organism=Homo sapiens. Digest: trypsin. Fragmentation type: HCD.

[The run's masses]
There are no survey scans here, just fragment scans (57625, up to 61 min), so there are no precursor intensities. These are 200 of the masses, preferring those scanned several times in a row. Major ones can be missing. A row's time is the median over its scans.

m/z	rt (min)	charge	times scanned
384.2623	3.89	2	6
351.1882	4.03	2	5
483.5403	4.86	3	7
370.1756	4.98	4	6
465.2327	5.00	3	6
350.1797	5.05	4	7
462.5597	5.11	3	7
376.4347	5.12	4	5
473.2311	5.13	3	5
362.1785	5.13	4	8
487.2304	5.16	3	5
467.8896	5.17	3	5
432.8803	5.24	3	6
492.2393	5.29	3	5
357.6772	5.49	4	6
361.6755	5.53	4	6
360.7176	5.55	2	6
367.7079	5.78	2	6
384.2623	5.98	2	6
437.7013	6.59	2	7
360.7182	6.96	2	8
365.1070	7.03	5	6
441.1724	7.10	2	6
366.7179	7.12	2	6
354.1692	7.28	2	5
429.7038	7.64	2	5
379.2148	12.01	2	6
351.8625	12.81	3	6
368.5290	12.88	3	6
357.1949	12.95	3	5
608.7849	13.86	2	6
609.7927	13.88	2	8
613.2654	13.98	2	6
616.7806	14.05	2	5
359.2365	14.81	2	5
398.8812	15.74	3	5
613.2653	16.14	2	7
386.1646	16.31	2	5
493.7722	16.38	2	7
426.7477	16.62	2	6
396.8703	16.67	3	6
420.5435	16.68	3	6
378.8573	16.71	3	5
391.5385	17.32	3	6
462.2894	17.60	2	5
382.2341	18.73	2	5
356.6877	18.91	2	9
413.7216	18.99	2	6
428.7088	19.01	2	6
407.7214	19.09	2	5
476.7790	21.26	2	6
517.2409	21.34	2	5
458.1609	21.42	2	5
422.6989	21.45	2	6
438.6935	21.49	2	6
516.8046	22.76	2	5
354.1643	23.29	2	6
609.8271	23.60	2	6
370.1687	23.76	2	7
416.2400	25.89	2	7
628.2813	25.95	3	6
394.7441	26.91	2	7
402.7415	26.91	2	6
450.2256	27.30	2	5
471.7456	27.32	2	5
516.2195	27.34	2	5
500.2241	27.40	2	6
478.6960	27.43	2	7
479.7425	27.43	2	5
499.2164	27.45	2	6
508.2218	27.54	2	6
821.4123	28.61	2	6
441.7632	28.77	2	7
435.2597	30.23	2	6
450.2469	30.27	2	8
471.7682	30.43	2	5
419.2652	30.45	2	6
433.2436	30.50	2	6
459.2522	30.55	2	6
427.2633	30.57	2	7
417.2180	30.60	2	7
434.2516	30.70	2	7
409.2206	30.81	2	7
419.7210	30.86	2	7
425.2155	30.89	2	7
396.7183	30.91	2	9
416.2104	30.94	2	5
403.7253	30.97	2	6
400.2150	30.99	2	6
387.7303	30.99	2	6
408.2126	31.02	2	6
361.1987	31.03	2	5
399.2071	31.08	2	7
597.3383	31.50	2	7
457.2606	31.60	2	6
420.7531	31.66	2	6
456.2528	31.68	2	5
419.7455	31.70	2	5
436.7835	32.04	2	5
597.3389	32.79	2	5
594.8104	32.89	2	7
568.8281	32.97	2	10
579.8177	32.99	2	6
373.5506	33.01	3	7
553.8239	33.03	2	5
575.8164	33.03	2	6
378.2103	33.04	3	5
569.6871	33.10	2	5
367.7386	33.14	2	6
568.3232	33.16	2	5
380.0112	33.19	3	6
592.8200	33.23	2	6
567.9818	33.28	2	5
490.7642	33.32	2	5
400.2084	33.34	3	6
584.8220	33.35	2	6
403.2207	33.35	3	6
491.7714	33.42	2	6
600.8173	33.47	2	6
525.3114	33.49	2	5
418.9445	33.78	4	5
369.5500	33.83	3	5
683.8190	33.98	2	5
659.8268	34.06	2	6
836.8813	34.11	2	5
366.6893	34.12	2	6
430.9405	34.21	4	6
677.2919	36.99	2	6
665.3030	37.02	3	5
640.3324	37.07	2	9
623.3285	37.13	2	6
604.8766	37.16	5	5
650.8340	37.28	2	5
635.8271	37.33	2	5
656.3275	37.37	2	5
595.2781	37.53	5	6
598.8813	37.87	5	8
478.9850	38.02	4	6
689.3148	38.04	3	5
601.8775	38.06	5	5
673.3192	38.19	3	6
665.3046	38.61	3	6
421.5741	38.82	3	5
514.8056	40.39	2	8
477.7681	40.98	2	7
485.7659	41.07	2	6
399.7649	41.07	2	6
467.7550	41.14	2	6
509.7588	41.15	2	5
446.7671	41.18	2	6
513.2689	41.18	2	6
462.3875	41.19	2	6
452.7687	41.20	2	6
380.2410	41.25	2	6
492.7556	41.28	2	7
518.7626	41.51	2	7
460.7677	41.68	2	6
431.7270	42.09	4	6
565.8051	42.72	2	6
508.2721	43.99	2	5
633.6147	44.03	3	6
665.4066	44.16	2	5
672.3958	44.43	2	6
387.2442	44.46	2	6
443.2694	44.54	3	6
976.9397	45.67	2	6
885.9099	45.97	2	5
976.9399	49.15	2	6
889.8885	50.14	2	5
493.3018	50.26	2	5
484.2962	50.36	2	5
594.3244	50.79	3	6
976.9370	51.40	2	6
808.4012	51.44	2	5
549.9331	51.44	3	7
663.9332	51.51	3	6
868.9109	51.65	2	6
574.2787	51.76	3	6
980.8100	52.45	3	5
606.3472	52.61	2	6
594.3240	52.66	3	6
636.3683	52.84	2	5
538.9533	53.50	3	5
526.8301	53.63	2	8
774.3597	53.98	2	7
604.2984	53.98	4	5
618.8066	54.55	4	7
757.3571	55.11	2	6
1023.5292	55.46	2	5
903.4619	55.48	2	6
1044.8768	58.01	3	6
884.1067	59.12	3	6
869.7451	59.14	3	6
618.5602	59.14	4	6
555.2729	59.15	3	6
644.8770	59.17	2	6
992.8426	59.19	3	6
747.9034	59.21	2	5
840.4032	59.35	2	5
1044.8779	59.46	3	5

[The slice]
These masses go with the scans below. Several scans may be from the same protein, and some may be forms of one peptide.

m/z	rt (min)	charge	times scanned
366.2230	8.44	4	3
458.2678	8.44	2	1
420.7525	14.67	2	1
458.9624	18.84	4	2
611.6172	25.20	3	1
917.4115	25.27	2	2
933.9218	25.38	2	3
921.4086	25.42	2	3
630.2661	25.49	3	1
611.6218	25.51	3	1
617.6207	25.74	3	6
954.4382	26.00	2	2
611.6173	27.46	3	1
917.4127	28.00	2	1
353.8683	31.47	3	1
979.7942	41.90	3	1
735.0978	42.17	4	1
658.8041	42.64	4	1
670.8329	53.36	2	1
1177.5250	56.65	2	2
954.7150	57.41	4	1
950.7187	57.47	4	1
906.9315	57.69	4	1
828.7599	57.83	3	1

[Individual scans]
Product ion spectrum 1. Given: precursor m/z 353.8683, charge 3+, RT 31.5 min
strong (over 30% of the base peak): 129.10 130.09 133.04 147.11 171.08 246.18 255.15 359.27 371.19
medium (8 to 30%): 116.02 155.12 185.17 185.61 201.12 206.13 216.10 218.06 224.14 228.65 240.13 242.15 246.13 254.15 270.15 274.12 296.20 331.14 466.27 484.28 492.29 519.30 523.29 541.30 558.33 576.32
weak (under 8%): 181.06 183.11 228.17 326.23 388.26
Fragment annotation: y1-H2O 129.10; y1-NH3 130.09; Imm-C(cam) 133.04; y1 147.11; b2-H2O 224.14; b2 242.15; int(LC(cam)G) 331.14; y3 359.27; b3 371.19; b4-H2O 466.27; b4 484.28; y5 576.32
Possible sequences: {"(cam)-LAELC(cam)GVLK": "low", "(cam)-LAELC(cam)GLVK": "very low"}
These differ by one swap of neighbours.
Source protein: Importin-4 (IPO4, Q8TEX9), if the peptide is right

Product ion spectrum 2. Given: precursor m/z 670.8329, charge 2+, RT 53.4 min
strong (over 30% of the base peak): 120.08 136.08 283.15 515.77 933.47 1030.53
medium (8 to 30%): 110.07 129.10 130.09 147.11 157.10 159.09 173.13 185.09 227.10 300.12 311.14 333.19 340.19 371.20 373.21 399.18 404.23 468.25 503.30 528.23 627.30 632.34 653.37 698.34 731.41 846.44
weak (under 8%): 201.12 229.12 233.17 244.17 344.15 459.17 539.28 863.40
Fragment annotation: Imm-F 120.08; y1-H2O 129.10; y1-NH3 130.09; Imm-Y 136.08; y1 147.11; int(PS-CO) 157.10; Imm-W 159.09; int(PS) 185.09; int(VE-CO) 201.12; int(VE) 229.12; a2 283.15; int(PSD) 300.12; b2 311.14; y2 333.19; int(DVE) 344.15; y3 404.23; y4 503.30; y9²⁺ 515.77; int(PSDVE) 528.23; int(PSDVEV) 627.30; y5 632.34; y6 731.41; y7 846.44; y8 933.47; y9 1030.53
Possible sequences: {"FYPSDVEVAWK": "very high"}

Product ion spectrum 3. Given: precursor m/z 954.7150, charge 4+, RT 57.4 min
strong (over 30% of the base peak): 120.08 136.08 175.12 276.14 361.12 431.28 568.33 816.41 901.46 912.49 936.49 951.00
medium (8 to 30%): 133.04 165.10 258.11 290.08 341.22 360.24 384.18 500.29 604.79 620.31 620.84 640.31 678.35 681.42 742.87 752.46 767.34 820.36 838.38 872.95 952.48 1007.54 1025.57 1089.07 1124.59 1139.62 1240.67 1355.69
Fragment annotation: Imm-F 120.08; Imm-C(cam) 133.04; Imm-Y 136.08; y1 175.12; int(QE) 258.11; b2 276.14; int(C(cam)E) 290.08; y2 360.24; int(EAC(cam)) 361.12; y3 431.28; y4 568.33; b6 620.31; y10²⁺ 620.84; y11²⁺ 678.35; y5 681.42; y12²⁺ 742.87; y6 752.46; b7 767.34; y13²⁺ 816.41; b8-H2O 820.36; b8 838.38; y14²⁺ 872.95; y15²⁺ 901.46; y7 912.49; y16²⁺ 951.00; y17²⁺ 1007.54; y8 1025.57; y18²⁺ 1089.07; y19²⁺ 1124.59; y9 1139.62; y10 1240.67; y11 1355.69
Possible sequences: {"FQSSAVM(ox)ALQEAC(cam)EAYLVGLFEDTNLC(cam)AIHAK(cam)R": "high"}
Source protein: Histone H3.1 (H3C1, P68431)

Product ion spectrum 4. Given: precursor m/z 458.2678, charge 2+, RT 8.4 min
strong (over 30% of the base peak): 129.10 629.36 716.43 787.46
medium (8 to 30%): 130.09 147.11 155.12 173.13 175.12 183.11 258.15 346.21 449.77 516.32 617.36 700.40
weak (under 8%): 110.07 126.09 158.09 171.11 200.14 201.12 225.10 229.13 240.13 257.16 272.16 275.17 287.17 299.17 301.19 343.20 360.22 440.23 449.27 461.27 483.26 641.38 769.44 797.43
Fragment annotation: y1-H2O 129.10; y1-NH3 130.09; y1 147.11; int(APA) 240.13; y6-NH3²⁺ 258.15; b3 287.17; y4-NH3 343.20; y4 360.22; precursor-H2O²⁺ 449.27; y5 461.27; int(PATGGV) 483.26; y7 629.36; y8 700.40
Possible sequences: {"KSAPATGGVK": "very high"}
Source protein: Histone H3.1 (H3C1, P68431) (or a close relative)

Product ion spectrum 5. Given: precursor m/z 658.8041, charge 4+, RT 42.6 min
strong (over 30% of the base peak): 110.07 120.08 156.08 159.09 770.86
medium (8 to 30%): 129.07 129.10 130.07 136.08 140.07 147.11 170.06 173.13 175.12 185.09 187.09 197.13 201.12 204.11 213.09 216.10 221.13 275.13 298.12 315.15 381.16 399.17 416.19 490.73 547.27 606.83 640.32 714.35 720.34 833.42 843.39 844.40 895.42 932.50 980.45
Fragment annotation: Imm-H 110.07; Imm-F 120.08; y1 156.08; Imm-W 159.09; b2-H2O 213.09; int(NT) 216.10; y2-H2O 275.13; int(WQ) 315.15; b3-H2O 399.17; int(TWQ) 416.19; y8²⁺ 490.73; y9²⁺ 547.27; y11²⁺ 640.32; y6 714.35; y12²⁺ 720.34; y13²⁺ 770.86; y7 843.39; y14²⁺ 844.40; y8 980.45
Possible sequences: {"ETWQQGNTFTC(cam)SVLHEGLHNHH": "high"}

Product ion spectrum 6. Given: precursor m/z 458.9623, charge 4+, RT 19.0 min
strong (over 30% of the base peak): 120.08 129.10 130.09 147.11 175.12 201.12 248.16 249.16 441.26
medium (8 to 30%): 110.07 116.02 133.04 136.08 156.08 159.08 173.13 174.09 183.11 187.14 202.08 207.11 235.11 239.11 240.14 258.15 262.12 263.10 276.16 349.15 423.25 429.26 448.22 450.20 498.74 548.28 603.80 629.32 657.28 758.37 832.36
Fragment annotation: Imm-H 110.07; Imm-F 120.08; y1-H2O 129.10; y1-NH3 130.09; Imm-C(cam) 133.04; y1 147.11; int(VT-CO) 173.13; a2 174.09; int(T(-h2o)V) 183.11; int(VT) 201.12; b2 202.08; int(SF-CO) 207.11; int(SF) 235.11; int(TH) 239.11; y2-H2O 258.15; y2 276.16; b3 349.15; y8²⁺ 448.22; b4 450.20; y9²⁺ 498.74; y10²⁺ 548.28; y11-NH3²⁺ 603.80; y6 629.32; y7 758.37
Possible sequences: {"NSFTC(cam)QVTHEGNT(-h2o)VEK": "low", "NSFTC(cam)QVTHEGNTVE(-h2o)K": "very low"}
Localization is not certain.

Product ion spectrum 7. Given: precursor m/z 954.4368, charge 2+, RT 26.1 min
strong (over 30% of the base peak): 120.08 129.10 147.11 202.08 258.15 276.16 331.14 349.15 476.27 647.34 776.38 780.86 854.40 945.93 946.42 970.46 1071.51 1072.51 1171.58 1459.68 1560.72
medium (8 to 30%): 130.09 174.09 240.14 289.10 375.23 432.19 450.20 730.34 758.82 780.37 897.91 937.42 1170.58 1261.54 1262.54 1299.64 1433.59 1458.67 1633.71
Fragment annotation: Imm-F 120.08; y1-H2O 129.10; y1-NH3 130.09; y1 147.11; a2 174.09; b2 202.08; y2-H2O 258.15; y2 276.16; int(C(cam)Q) 289.10; b3-H2O 331.14; b3 349.15; y3 375.23; b4-H2O 432.19; b4 450.20; y4 476.27; y6 647.34; b13-NH3²⁺ 758.82; y7 776.38; y13²⁺ 780.37; precursor-NH3²⁺ 945.93; y8 970.46; y9 1071.51; y9 isotope 1072.51; y10 1170.58; y10 isotope 1171.58; b10 1261.54; b10 isotope 1262.54; y12 1458.67; y12 isotope 1459.68
Possible sequences: {"NSFTC(cam)QVTH(cam)EGNTVEK": "high"}

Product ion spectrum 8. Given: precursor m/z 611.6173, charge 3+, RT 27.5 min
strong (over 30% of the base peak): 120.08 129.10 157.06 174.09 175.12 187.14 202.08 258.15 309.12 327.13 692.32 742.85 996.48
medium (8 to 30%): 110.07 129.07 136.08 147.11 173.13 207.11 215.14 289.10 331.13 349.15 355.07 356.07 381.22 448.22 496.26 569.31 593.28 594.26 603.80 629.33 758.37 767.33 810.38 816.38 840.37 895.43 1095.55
Compared with scan 7, this peptide measures about 75.03 Da lighter. The peaks in common include that scan's b2, b3 and y1. Moved by the same mass, divided by the ion's charge: that scan's y8 to 895.43, y9 to 996.48, y10 to 1095.55, y13²⁺ to 742.85.
Fragment annotation: Imm-H 110.07; Imm-F 120.08; y1-H2O 129.10; y1 147.11; a2 174.09; b2 202.08; y2-H2O 258.15; int(C(cam)Q) 289.10; b3 349.15; y8²⁺ 448.22; y11-NH3²⁺ 603.80; y6 629.33; y12²⁺ 692.32; y13²⁺ 742.85; y7 758.37; y14²⁺ 816.38; y8 895.43; y9 996.48; y10 1095.55
Possible sequences: {"NSFTC(cam)QVTHEGNT(-h2o)VEK": "low", "NSFTC(cam)QVTHEGNTVE(-h2o)K": "very low"}
Localization is not certain.

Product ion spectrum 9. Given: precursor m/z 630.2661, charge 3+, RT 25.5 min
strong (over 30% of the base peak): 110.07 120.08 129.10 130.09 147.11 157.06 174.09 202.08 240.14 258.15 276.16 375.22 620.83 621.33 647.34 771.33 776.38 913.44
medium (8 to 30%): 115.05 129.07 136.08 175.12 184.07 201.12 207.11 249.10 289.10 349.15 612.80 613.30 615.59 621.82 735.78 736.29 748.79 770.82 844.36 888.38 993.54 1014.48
Fragment annotation: none made
Possible sequences: no reliable match

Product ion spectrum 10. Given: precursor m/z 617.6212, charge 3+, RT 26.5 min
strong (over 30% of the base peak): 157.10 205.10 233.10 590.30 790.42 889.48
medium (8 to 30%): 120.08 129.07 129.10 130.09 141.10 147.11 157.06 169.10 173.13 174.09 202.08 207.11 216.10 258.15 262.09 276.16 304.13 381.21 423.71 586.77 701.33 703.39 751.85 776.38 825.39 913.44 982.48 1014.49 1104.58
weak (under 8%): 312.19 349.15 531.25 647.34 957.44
Relative to scan 7, the neutral mass is about 57.02 Da lighter. Shared peaks include scan 7's b2, b3, y1, y2, y6 and y7. Moved by the same mass, divided by the ion's charge: that scan's y8 to 913.44, y9 to 1014.49, y13²⁺ to 751.85.
Fragment annotation: Imm-F 120.08; y1-H2O 129.10; y1-NH3 130.09; y1 147.11; a2 174.09; b2 202.08; y2-H2O 258.15; y2 276.16; b3 349.15; y6 647.34; y12²⁺ 701.33; y13²⁺ 751.85; y7 776.38; y14²⁺ 825.39; y8 913.44; y9 1014.49
Possible sequences: {"NSFTC(cam)QVTHEGNTVEK": "very high"}

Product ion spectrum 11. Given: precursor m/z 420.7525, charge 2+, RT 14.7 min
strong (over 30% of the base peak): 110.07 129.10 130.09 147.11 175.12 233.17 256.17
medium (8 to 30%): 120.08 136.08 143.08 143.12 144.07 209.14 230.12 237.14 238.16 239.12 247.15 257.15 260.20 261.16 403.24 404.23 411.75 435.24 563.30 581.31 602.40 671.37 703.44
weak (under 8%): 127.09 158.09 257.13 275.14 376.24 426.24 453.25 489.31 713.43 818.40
Fragment annotation: Imm-H 110.07; y1-H2O 129.10; y1-NH3 130.09; y1 147.11; int(TQ) 230.12; b2 239.12; y2 260.20; precursor-H2O²⁺ 411.75; b4-H2O 435.24; b4 453.25; y4 489.31; b5-H2O 563.30; b5 581.31; y5 602.40; y6 703.44
Possible sequences: {"HTLTQIK": "very high"}
Source protein: T-complex protein 1 subunit zeta (CCT6A, P40227)

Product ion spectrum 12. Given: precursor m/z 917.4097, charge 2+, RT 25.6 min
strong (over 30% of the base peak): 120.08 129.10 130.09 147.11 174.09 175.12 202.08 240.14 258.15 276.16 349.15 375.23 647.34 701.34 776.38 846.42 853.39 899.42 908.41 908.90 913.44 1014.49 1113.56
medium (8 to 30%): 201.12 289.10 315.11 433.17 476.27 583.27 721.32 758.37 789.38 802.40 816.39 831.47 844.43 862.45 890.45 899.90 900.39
Compared with scan 10, this peptide measures about 17.04 Da lighter. Recurring here: that scan's b2, b3, y1, y2, y6, y7, y8 and y9.
Fragment annotation: Imm-F 120.08; y1-H2O 129.10; y1-NH3 130.09; y1 147.11; a2 174.09; int(VT) 201.12; b2 202.08; y2-H2O 258.15; y2 276.16; b3 349.15; y3 375.23; b4-NH3 433.17; y4 476.27; y6 647.34; y7-H2O 758.37; y7 776.38; precursor-H2O²⁺ 908.41; precursor-NH3²⁺ 908.90; y8 913.44; y9 1014.49; y10 1113.56
Possible sequences: {"NSFTC(cam)Q(-nh3)VTHEGNTVEK": "low"}

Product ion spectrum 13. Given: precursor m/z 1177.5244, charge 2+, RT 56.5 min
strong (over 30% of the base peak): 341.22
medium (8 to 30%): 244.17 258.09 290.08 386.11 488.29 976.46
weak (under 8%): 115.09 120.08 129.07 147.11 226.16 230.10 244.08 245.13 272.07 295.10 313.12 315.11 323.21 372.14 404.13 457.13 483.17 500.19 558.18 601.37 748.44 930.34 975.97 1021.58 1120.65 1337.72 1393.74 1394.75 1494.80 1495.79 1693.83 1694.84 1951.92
Fragment annotation: Imm-F 120.08; y1 147.11; y2-H2O 226.16; int(PC(cam)-CO) 230.10; int(C(cam)T(-h2o)) 244.08; y2 244.17; int(FP) 245.13; int(PC(cam)) 258.09; b2-H2O 272.07; b2 290.08; int(PC(cam)G) 315.11; y3-H2O 323.21; y3 341.22; int(C(cam)NP) 372.14; b3-H2O 386.11; b3 404.13; b4-H2O 483.17; y4 488.29; int(PC(cam)GC(cam)T(-h2o)) 558.18; y5 601.37; y6 748.44; y18²⁺ 975.97; y9 1021.58; y10 1120.65; y13 1393.74; y13 isotope 1394.75; y16 1693.83; y16 isotope 1694.84
Possible sequences: {"EC(cam)NPC(cam)GC(cam)T(-h2o)GSEVSSVFIFPPK": "moderate"}

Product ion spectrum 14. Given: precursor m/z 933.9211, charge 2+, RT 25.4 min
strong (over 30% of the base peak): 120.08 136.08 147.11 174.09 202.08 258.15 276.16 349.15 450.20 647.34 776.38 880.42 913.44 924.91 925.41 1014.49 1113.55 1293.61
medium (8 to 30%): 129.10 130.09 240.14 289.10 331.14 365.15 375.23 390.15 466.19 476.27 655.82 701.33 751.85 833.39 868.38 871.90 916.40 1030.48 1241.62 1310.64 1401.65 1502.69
Fragment annotation: none made
Possible sequences: unknown

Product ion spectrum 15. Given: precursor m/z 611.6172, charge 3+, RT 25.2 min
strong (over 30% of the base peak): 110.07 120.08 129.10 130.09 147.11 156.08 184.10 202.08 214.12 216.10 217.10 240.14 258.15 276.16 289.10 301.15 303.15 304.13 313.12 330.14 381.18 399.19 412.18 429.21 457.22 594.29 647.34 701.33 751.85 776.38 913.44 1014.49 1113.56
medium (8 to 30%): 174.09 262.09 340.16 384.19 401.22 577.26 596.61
Fragment annotation: Imm-H 110.07; Imm-F 120.08; y1-H2O 129.10; y1-NH3 130.09; y1 147.11; a2 156.08; int(NT) 216.10; int(S(-h2o)F) 217.10; y2-H2O 258.15; int(TC(cam)) 262.09; y2 276.16; int(C(cam)Q) 289.10; a3 303.15; y8²⁺ 457.22; y6 647.34; y12²⁺ 701.33; y13²⁺ 751.85; y7 776.38; y8 913.44; y9 1014.49; y10 1113.56
Possible sequences: {"NS(-h2o)FTC(cam)QVTHEGNTVEK": "low", "NSFT(-h2o)C(cam)QVTHEGNTVEK": "very low"}
Localization is not certain.

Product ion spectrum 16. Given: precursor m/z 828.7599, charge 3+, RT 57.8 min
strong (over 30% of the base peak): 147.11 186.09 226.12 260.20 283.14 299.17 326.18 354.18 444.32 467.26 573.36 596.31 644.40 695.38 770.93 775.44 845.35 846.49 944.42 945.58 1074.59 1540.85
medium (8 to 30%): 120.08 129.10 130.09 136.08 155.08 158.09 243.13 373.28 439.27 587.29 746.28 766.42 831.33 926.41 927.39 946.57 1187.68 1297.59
Fragment annotation: y1-H2O 129.10; y1-NH3 130.09; y1 147.11; int(PG) 155.08; a2 158.09; b2 186.09; int(PGA) 226.12; int(VE(me)) 243.13; y2 260.20; int(PGAG) 283.14; b3 299.17; int(PGAGA) 354.18; y3 373.28; y4 444.32; y5 573.36; y6 644.40; b7 746.28; y16²⁺ 770.93; y7 775.44; b8 845.35; y8 846.49; b9-H2O 926.41; b9-NH3 927.39; b9 944.42; y11 1187.68; b14 1297.59; y16 1540.85
Possible sequences: {"NAIDDGC(cam)VVPGAGAVE(me)VAMAEALIK": "very low"}
Source protein: T-complex protein 1 subunit zeta (CCT6A, P40227), if the peptide is right

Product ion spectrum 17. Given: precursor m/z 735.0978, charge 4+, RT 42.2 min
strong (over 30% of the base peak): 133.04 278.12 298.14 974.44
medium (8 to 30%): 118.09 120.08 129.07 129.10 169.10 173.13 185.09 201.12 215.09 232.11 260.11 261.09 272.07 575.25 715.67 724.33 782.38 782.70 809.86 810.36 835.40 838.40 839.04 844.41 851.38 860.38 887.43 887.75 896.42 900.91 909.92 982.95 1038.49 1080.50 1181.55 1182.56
Fragment annotation: y1 118.09; Imm-F 120.08; Imm-C(cam) 133.04; int(PA) 169.10; int(VT-CO) 173.13; int(SP) 185.09; int(VT) 201.12; y2-H2O 260.11; y2 278.12; int(PAE) 298.14; y5 575.25; b12²⁺ 724.33; y21³⁺ 782.70; b14²⁺ 809.86; b14²⁺ isotope 810.36; b23³⁺ 844.41; b15-H2O²⁺ 851.38; b15²⁺ 860.38; b24³⁺ 887.43; b16-H2O²⁺ 900.91; b16²⁺ 909.92; b17²⁺ 974.44; b18²⁺ 1038.49; b9 1080.50; b10 1181.55
Possible sequences: {"SRNSFTC(cam)QVTHEGNTVEKSLSPAEC(cam)V": "very high"}

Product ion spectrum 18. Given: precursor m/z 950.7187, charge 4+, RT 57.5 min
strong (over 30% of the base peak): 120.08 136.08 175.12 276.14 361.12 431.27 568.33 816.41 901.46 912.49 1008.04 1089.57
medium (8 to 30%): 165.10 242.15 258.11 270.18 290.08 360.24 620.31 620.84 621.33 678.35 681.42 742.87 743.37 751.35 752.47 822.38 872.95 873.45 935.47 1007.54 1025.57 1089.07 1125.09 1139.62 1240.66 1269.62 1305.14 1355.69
Against scan 3, this peptide measures about 15.99 Da lighter. The peaks in common include scan 3's y11, y11²⁺, y12²⁺, y13²⁺, y14²⁺, y15²⁺, y17²⁺ and y18²⁺. Moved by the same mass: that scan's b7 to 751.35, b8 to 822.38.
Fragment annotation: Imm-F 120.08; Imm-Y 136.08; y1 175.12; int(LQ) 242.15; int(QE) 258.11; int(LVG) 270.18; b2 276.14; int(C(cam)E) 290.08; y2 360.24; int(EAC(cam)) 361.12; y3 431.27; y4 568.33; b6 620.31; y10²⁺ 620.84; y11²⁺ 678.35; y5 681.42; y12²⁺ 742.87; y12²⁺ isotope 743.37; b7 751.35; y13²⁺ 816.41; b8 822.38; y14²⁺ 872.95; y14²⁺ isotope 873.45; y15²⁺ 901.46; y7 912.49; b9 935.47; y17²⁺ 1007.54; y17²⁺ isotope 1008.04; y8 1025.57; y18²⁺ 1089.07; y18²⁺ isotope 1089.57; y9 1139.62; y10 1240.66; y11 1355.69
Possible sequences: {"FQSSAVMALQEAC(cam)EAYLVGLFEDTNLC(cam)AIHAK(cam)R": "high"}
Source protein: Histone H3.1 (H3C1, P68431)

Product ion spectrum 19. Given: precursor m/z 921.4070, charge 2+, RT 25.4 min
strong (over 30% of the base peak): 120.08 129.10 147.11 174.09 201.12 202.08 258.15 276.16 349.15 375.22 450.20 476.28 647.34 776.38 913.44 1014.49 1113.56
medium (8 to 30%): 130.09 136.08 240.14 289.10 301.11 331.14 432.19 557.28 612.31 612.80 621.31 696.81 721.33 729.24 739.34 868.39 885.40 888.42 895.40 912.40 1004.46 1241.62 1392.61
Against scan 10, this peptide measures about 9.04 Da lighter. Shared peaks include that scan's b2, b3, y1, y2, y6, y7, y8 and y9. Shifted by that mass, divided by the ion's charge: that scan's y12²⁺ to 696.81.
Fragment annotation: Imm-F 120.08; y1-H2O 129.10; y1-NH3 130.09; y1 147.11; a2 174.09; int(VT) 201.12; b2 202.08; y2-H2O 258.15; y2 276.16; int(EGN) 301.11; b3-H2O 331.14; b3 349.15; y3 375.22; b4-H2O 432.19; b4 450.20; y4 476.28; y10²⁺ 557.28; y11-H2O²⁺ 612.31; y11-NH3²⁺ 612.80; y11²⁺ 621.31; y6 647.34; y12²⁺ 696.81; y7 776.38; precursor-H2O²⁺ 912.40; y8 913.44; y9 1014.49; y10 1113.56; y11 1241.62; y12 1392.61
Possible sequences: {"NSFTC(triox)QVTHEGNTVEK": "high"}

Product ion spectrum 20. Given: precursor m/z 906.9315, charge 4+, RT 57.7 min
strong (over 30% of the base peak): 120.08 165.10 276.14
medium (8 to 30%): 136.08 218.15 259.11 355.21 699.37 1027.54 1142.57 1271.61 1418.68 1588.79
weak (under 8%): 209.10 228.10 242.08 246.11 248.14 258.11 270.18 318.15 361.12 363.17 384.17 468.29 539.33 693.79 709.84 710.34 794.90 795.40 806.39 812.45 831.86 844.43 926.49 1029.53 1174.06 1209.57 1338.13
Fragment annotation: Imm-F 120.08; Imm-Y 136.08; int(HA) 209.10; y2 218.15; int(SSA-H2O) 228.10; int(SSA) 246.11; a2 248.14; int(QE) 258.11; b2-NH3 259.11; int(LVG) 270.18; b2 276.14; int(AVM(ox)) 318.15; y3 355.21; int(EAC(cam)) 361.12; b3 363.17; y4 468.29; y5 539.33; y6 699.37; y12²⁺ 709.84; y12²⁺ isotope 710.34; y14²⁺ 794.90; y14²⁺ isotope 795.40; y21³⁺ 806.39; y7 812.45; y15²⁺ 844.43; y8 926.49; y9 1027.54; y10 1142.57; y11 1271.61; y12 1418.68; y14 1588.79
Possible sequences: {"FQSSAVM(ox)ALQEAC(cam)EAYLVGLFEDTNLC(cam)AIHAK with a sodium ion in place of a proton (+21.982 Da); the site is not settled": "high"}
Source protein: Histone H3.1 (H3C1, P68431)

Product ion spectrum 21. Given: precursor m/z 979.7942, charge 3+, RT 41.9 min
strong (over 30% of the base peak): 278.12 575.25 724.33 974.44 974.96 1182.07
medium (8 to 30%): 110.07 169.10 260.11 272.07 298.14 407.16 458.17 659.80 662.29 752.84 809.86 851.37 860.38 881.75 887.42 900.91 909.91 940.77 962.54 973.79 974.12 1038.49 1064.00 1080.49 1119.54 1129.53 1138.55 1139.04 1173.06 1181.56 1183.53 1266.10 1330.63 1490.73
Same neutral mass as scan 17, at another charge and at about the same time. Shared peaks include scan 17's b12²⁺, b14²⁺, b15²⁺, b16²⁺, b17²⁺, b18²⁺, y2 and y5.
Fragment annotation: Imm-H 110.07; int(PA) 169.10; y2-H2O 260.11; y2 278.12; int(PAE) 298.14; y3 407.16; int(PAEC(cam)) 458.17; y5 575.25; b11²⁺ 659.80; y6 662.29; b12²⁺ 724.33; b13²⁺ 752.84; b14²⁺ 809.86; b15-H2O²⁺ 851.37; b15²⁺ 860.38; b16-H2O²⁺ 900.91; b16²⁺ 909.91; precursor-H2O³⁺ 973.79; precursor-NH3³⁺ 974.12; b17²⁺ 974.44; b18²⁺ 1038.49; b9 1080.49; y10 1119.54; b20-H2O²⁺ 1129.53; b20²⁺ 1138.55; b21-H2O²⁺ 1173.06; b21²⁺ 1182.07; b23²⁺ 1266.10; b24²⁺ 1330.63; y14 1490.73
Possible sequences: {"SRNSFTC(cam)QVTHEGNTVEKSLSPAEC(cam)V": "very high"}

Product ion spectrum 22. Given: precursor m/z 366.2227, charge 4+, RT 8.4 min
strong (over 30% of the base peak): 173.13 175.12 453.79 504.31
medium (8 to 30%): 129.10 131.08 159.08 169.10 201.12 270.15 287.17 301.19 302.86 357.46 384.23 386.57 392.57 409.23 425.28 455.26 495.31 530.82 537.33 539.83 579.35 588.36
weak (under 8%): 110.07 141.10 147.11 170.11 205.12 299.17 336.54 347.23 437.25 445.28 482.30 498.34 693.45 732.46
Fragment annotation: Imm-H 110.07; int(SA-CO) 131.08; int(AP-CO) 141.10; int(SA) 159.08; int(AP) 169.10; y1 175.12; y3²⁺ 205.12; b3-NH3 270.15; b3 287.17; y8³⁺ 302.86; y9³⁺ 336.54; y5²⁺ 347.23; b4 384.23; y11³⁺ 392.57; y3 409.23; y7²⁺ 425.28; b5-H2O 437.25; y8-NH3²⁺ 445.28; y8²⁺ 453.79; b5 455.26; y9-H2O²⁺ 495.31; y9²⁺ 504.31; y10-H2O²⁺ 530.82; y4 537.33; y10²⁺ 539.83; y11-H2O²⁺ 579.35; y11²⁺ 588.36; y5 693.45
Possible sequences: {"KSAPATGGVK(me2)KPHR": "high", "KSAPATGGVKK(me2)PHR": "very low"}
Localization is not certain.
Source protein: Histone H3.1 (H3C1, P68431) (or a close relative)

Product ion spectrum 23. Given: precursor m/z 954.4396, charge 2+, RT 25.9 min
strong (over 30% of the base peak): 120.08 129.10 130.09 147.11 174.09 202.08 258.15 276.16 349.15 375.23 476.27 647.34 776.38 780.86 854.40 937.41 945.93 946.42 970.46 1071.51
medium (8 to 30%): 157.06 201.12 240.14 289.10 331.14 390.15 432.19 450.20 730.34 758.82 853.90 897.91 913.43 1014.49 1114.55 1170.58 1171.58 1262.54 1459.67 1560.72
The same precursor as scan 7 and at about the same time. Recurring here: scan 7's y2, y3, y4, y6, y7, y8, y9 and y10.
Fragment annotation: Imm-F 120.08; y1-H2O 129.10; y1-NH3 130.09; y1 147.11; a2 174.09; int(VT) 201.12; b2 202.08; y2-H2O 258.15; y2 276.16; int(C(cam)Q) 289.10; b3-H2O 331.14; b3 349.15; y3 375.23; int(TC(cam)Q) 390.15; b4-H2O 432.19; b4 450.20; y4 476.27; y6 647.34; y7 776.38; y14²⁺ 853.90; precursor-NH3²⁺ 945.93; precursor-NH3²⁺ isotope 946.42; y8 970.46; y9 1071.51; y10 1170.58; y10 isotope 1171.58
Possible sequences: {"NSFTC(cam)QVTH(cam)EGNTVEK": "moderate"}

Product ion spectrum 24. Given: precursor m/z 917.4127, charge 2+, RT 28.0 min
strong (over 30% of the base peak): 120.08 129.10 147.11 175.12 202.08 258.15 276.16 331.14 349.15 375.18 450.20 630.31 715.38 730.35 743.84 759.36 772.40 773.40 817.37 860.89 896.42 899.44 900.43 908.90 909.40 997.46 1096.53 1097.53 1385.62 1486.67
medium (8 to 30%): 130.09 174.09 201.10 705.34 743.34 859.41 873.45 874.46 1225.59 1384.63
Relative to scan 10, the neutral mass is about 17.03 Da lighter. The peaks in common include scan 10's b2, b3, y1 and y2. Moved by the same mass, divided by the ion's charge: that scan's y6 to 630.31, y7 to 759.36, y8 to 896.42, y9 to 997.46, y13²⁺ to 743.34.
Fragment annotation: Imm-F 120.08; y1-H2O 129.10; y1-NH3 130.09; y1 147.11; a2 174.09; b2 202.08; y2-H2O 258.15; y2 276.16; b3-H2O 331.14; b3 349.15; b4 450.20; y6 630.31; y13²⁺ 743.34; y13²⁺ isotope 743.84; y7 759.36; y8 896.42; precursor-NH3²⁺ 908.90; precursor-NH3²⁺ isotope 909.40; y9 997.46; y10 1096.53; y10 isotope 1097.53; y12 1384.63
Possible sequences: {"NSFTC(cam)QVTHEGN(-nh3)TVEK": "moderate"}

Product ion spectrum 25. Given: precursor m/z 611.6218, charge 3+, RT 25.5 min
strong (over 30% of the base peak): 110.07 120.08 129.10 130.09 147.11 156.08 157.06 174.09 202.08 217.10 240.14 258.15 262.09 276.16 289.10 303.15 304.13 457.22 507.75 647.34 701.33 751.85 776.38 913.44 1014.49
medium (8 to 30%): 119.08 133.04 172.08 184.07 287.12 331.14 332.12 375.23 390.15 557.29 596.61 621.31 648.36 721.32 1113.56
Fragment annotation: Imm-H 110.07; Imm-F 120.08; y1-H2O 129.10; y1-NH3 130.09; Imm-C(cam) 133.04; y1 147.11; a2 156.08; b2 184.07; int(S(-h2o)F) 217.10; y2-H2O 258.15; int(TC(cam)) 262.09; y2 276.16; int(C(cam)Q) 289.10; a3 303.15; b3 331.14; y3 375.23; int(TC(cam)Q) 390.15; y8²⁺ 457.22; y9²⁺ 507.75; y10²⁺ 557.29; y11²⁺ 621.31; y6 647.34; y12²⁺ 701.33; y13²⁺ 751.85; y7 776.38; y8 913.44; y9 1014.49; y10 1113.56
Possible sequences: {"NS(-h2o)FTC(cam)QVTHEGNTVEK": "low", "NSFT(-h2o)C(cam)QVTHEGNTVEK": "low"}
Localization is not certain.

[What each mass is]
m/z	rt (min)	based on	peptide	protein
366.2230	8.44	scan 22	KSAPATGGVK(me2)KPHR (site uncertain)	H3C1 (or a close relative)
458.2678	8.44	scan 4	KSAPATGGVK	H3C1 (or a close relative)
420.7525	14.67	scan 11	HTLTQIK	CCT6A
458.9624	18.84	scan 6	NSFTC(cam)QVTHEGNT(-h2o)VEK (only a guess)	-
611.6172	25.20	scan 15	NS(-h2o)FTC(cam)QVTHEGNTVEK (only a guess)	-
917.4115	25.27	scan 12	NSFTC(cam)Q(-nh3)VTHEGNTVEK (uncertain)	-
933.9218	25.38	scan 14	unassigned	-
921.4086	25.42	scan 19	NSFTC(triox)QVTHEGNTVEK	-
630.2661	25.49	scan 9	unassigned	-
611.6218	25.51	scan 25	NS(-h2o)FTC(cam)QVTHEGNTVEK (only a guess)	-
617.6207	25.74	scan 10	NSFTC(cam)QVTHEGNTVEK	-
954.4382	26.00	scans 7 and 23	NSFTC(cam)QVTH(cam)EGNTVEK	-
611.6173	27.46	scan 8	NSFTC(cam)QVTHEGNT(-h2o)VEK (site uncertain)	-
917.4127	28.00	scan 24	NSFTC(cam)QVTHEGN(-nh3)TVEK (uncertain)	-
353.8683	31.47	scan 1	(cam)-LAELC(cam)GVLK (uncertain)	IPO4, if the peptide is right
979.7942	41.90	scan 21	SRNSFTC(cam)QVTHEGNTVEKSLSPAEC(cam)V	-
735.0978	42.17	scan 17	SRNSFTC(cam)QVTHEGNTVEKSLSPAEC(cam)V	-
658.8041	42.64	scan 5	ETWQQGNTFTC(cam)SVLHEGLHNHH	-
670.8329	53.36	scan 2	FYPSDVEVAWK	-
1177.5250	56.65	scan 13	EC(cam)NPC(cam)GC(cam)T(-h2o)GSEVSSVFIFPPK (uncertain)	-
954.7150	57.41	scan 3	FQSSAVM(ox)ALQEAC(cam)EAYLVGLFEDTNLC(cam)AIHAK(cam)R	H3C1
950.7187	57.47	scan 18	FQSSAVMALQEAC(cam)EAYLVGLFEDTNLC(cam)AIHAK(cam)R	H3C1
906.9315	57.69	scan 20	FQSSAVM(ox)ALQEAC(cam)EAYLVGLFEDTNLC(cam)AIHAK with a sodium ion in place of a proton (+21.982 Da); the site is not settled	H3C1
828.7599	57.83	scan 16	NAIDDGC(cam)VVPGAGAVE(me)VAMAEALIK (only a guess)	CCT6A, if the peptide is right

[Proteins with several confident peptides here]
- Scans 3, 4, 18, 20 and 22: 4 peptides of Histone H3.1 (H3C1, P68431). These scans cover residues 28-41 and 85-117 of its 136 residues. 2 of the peptides could also come from a close relative.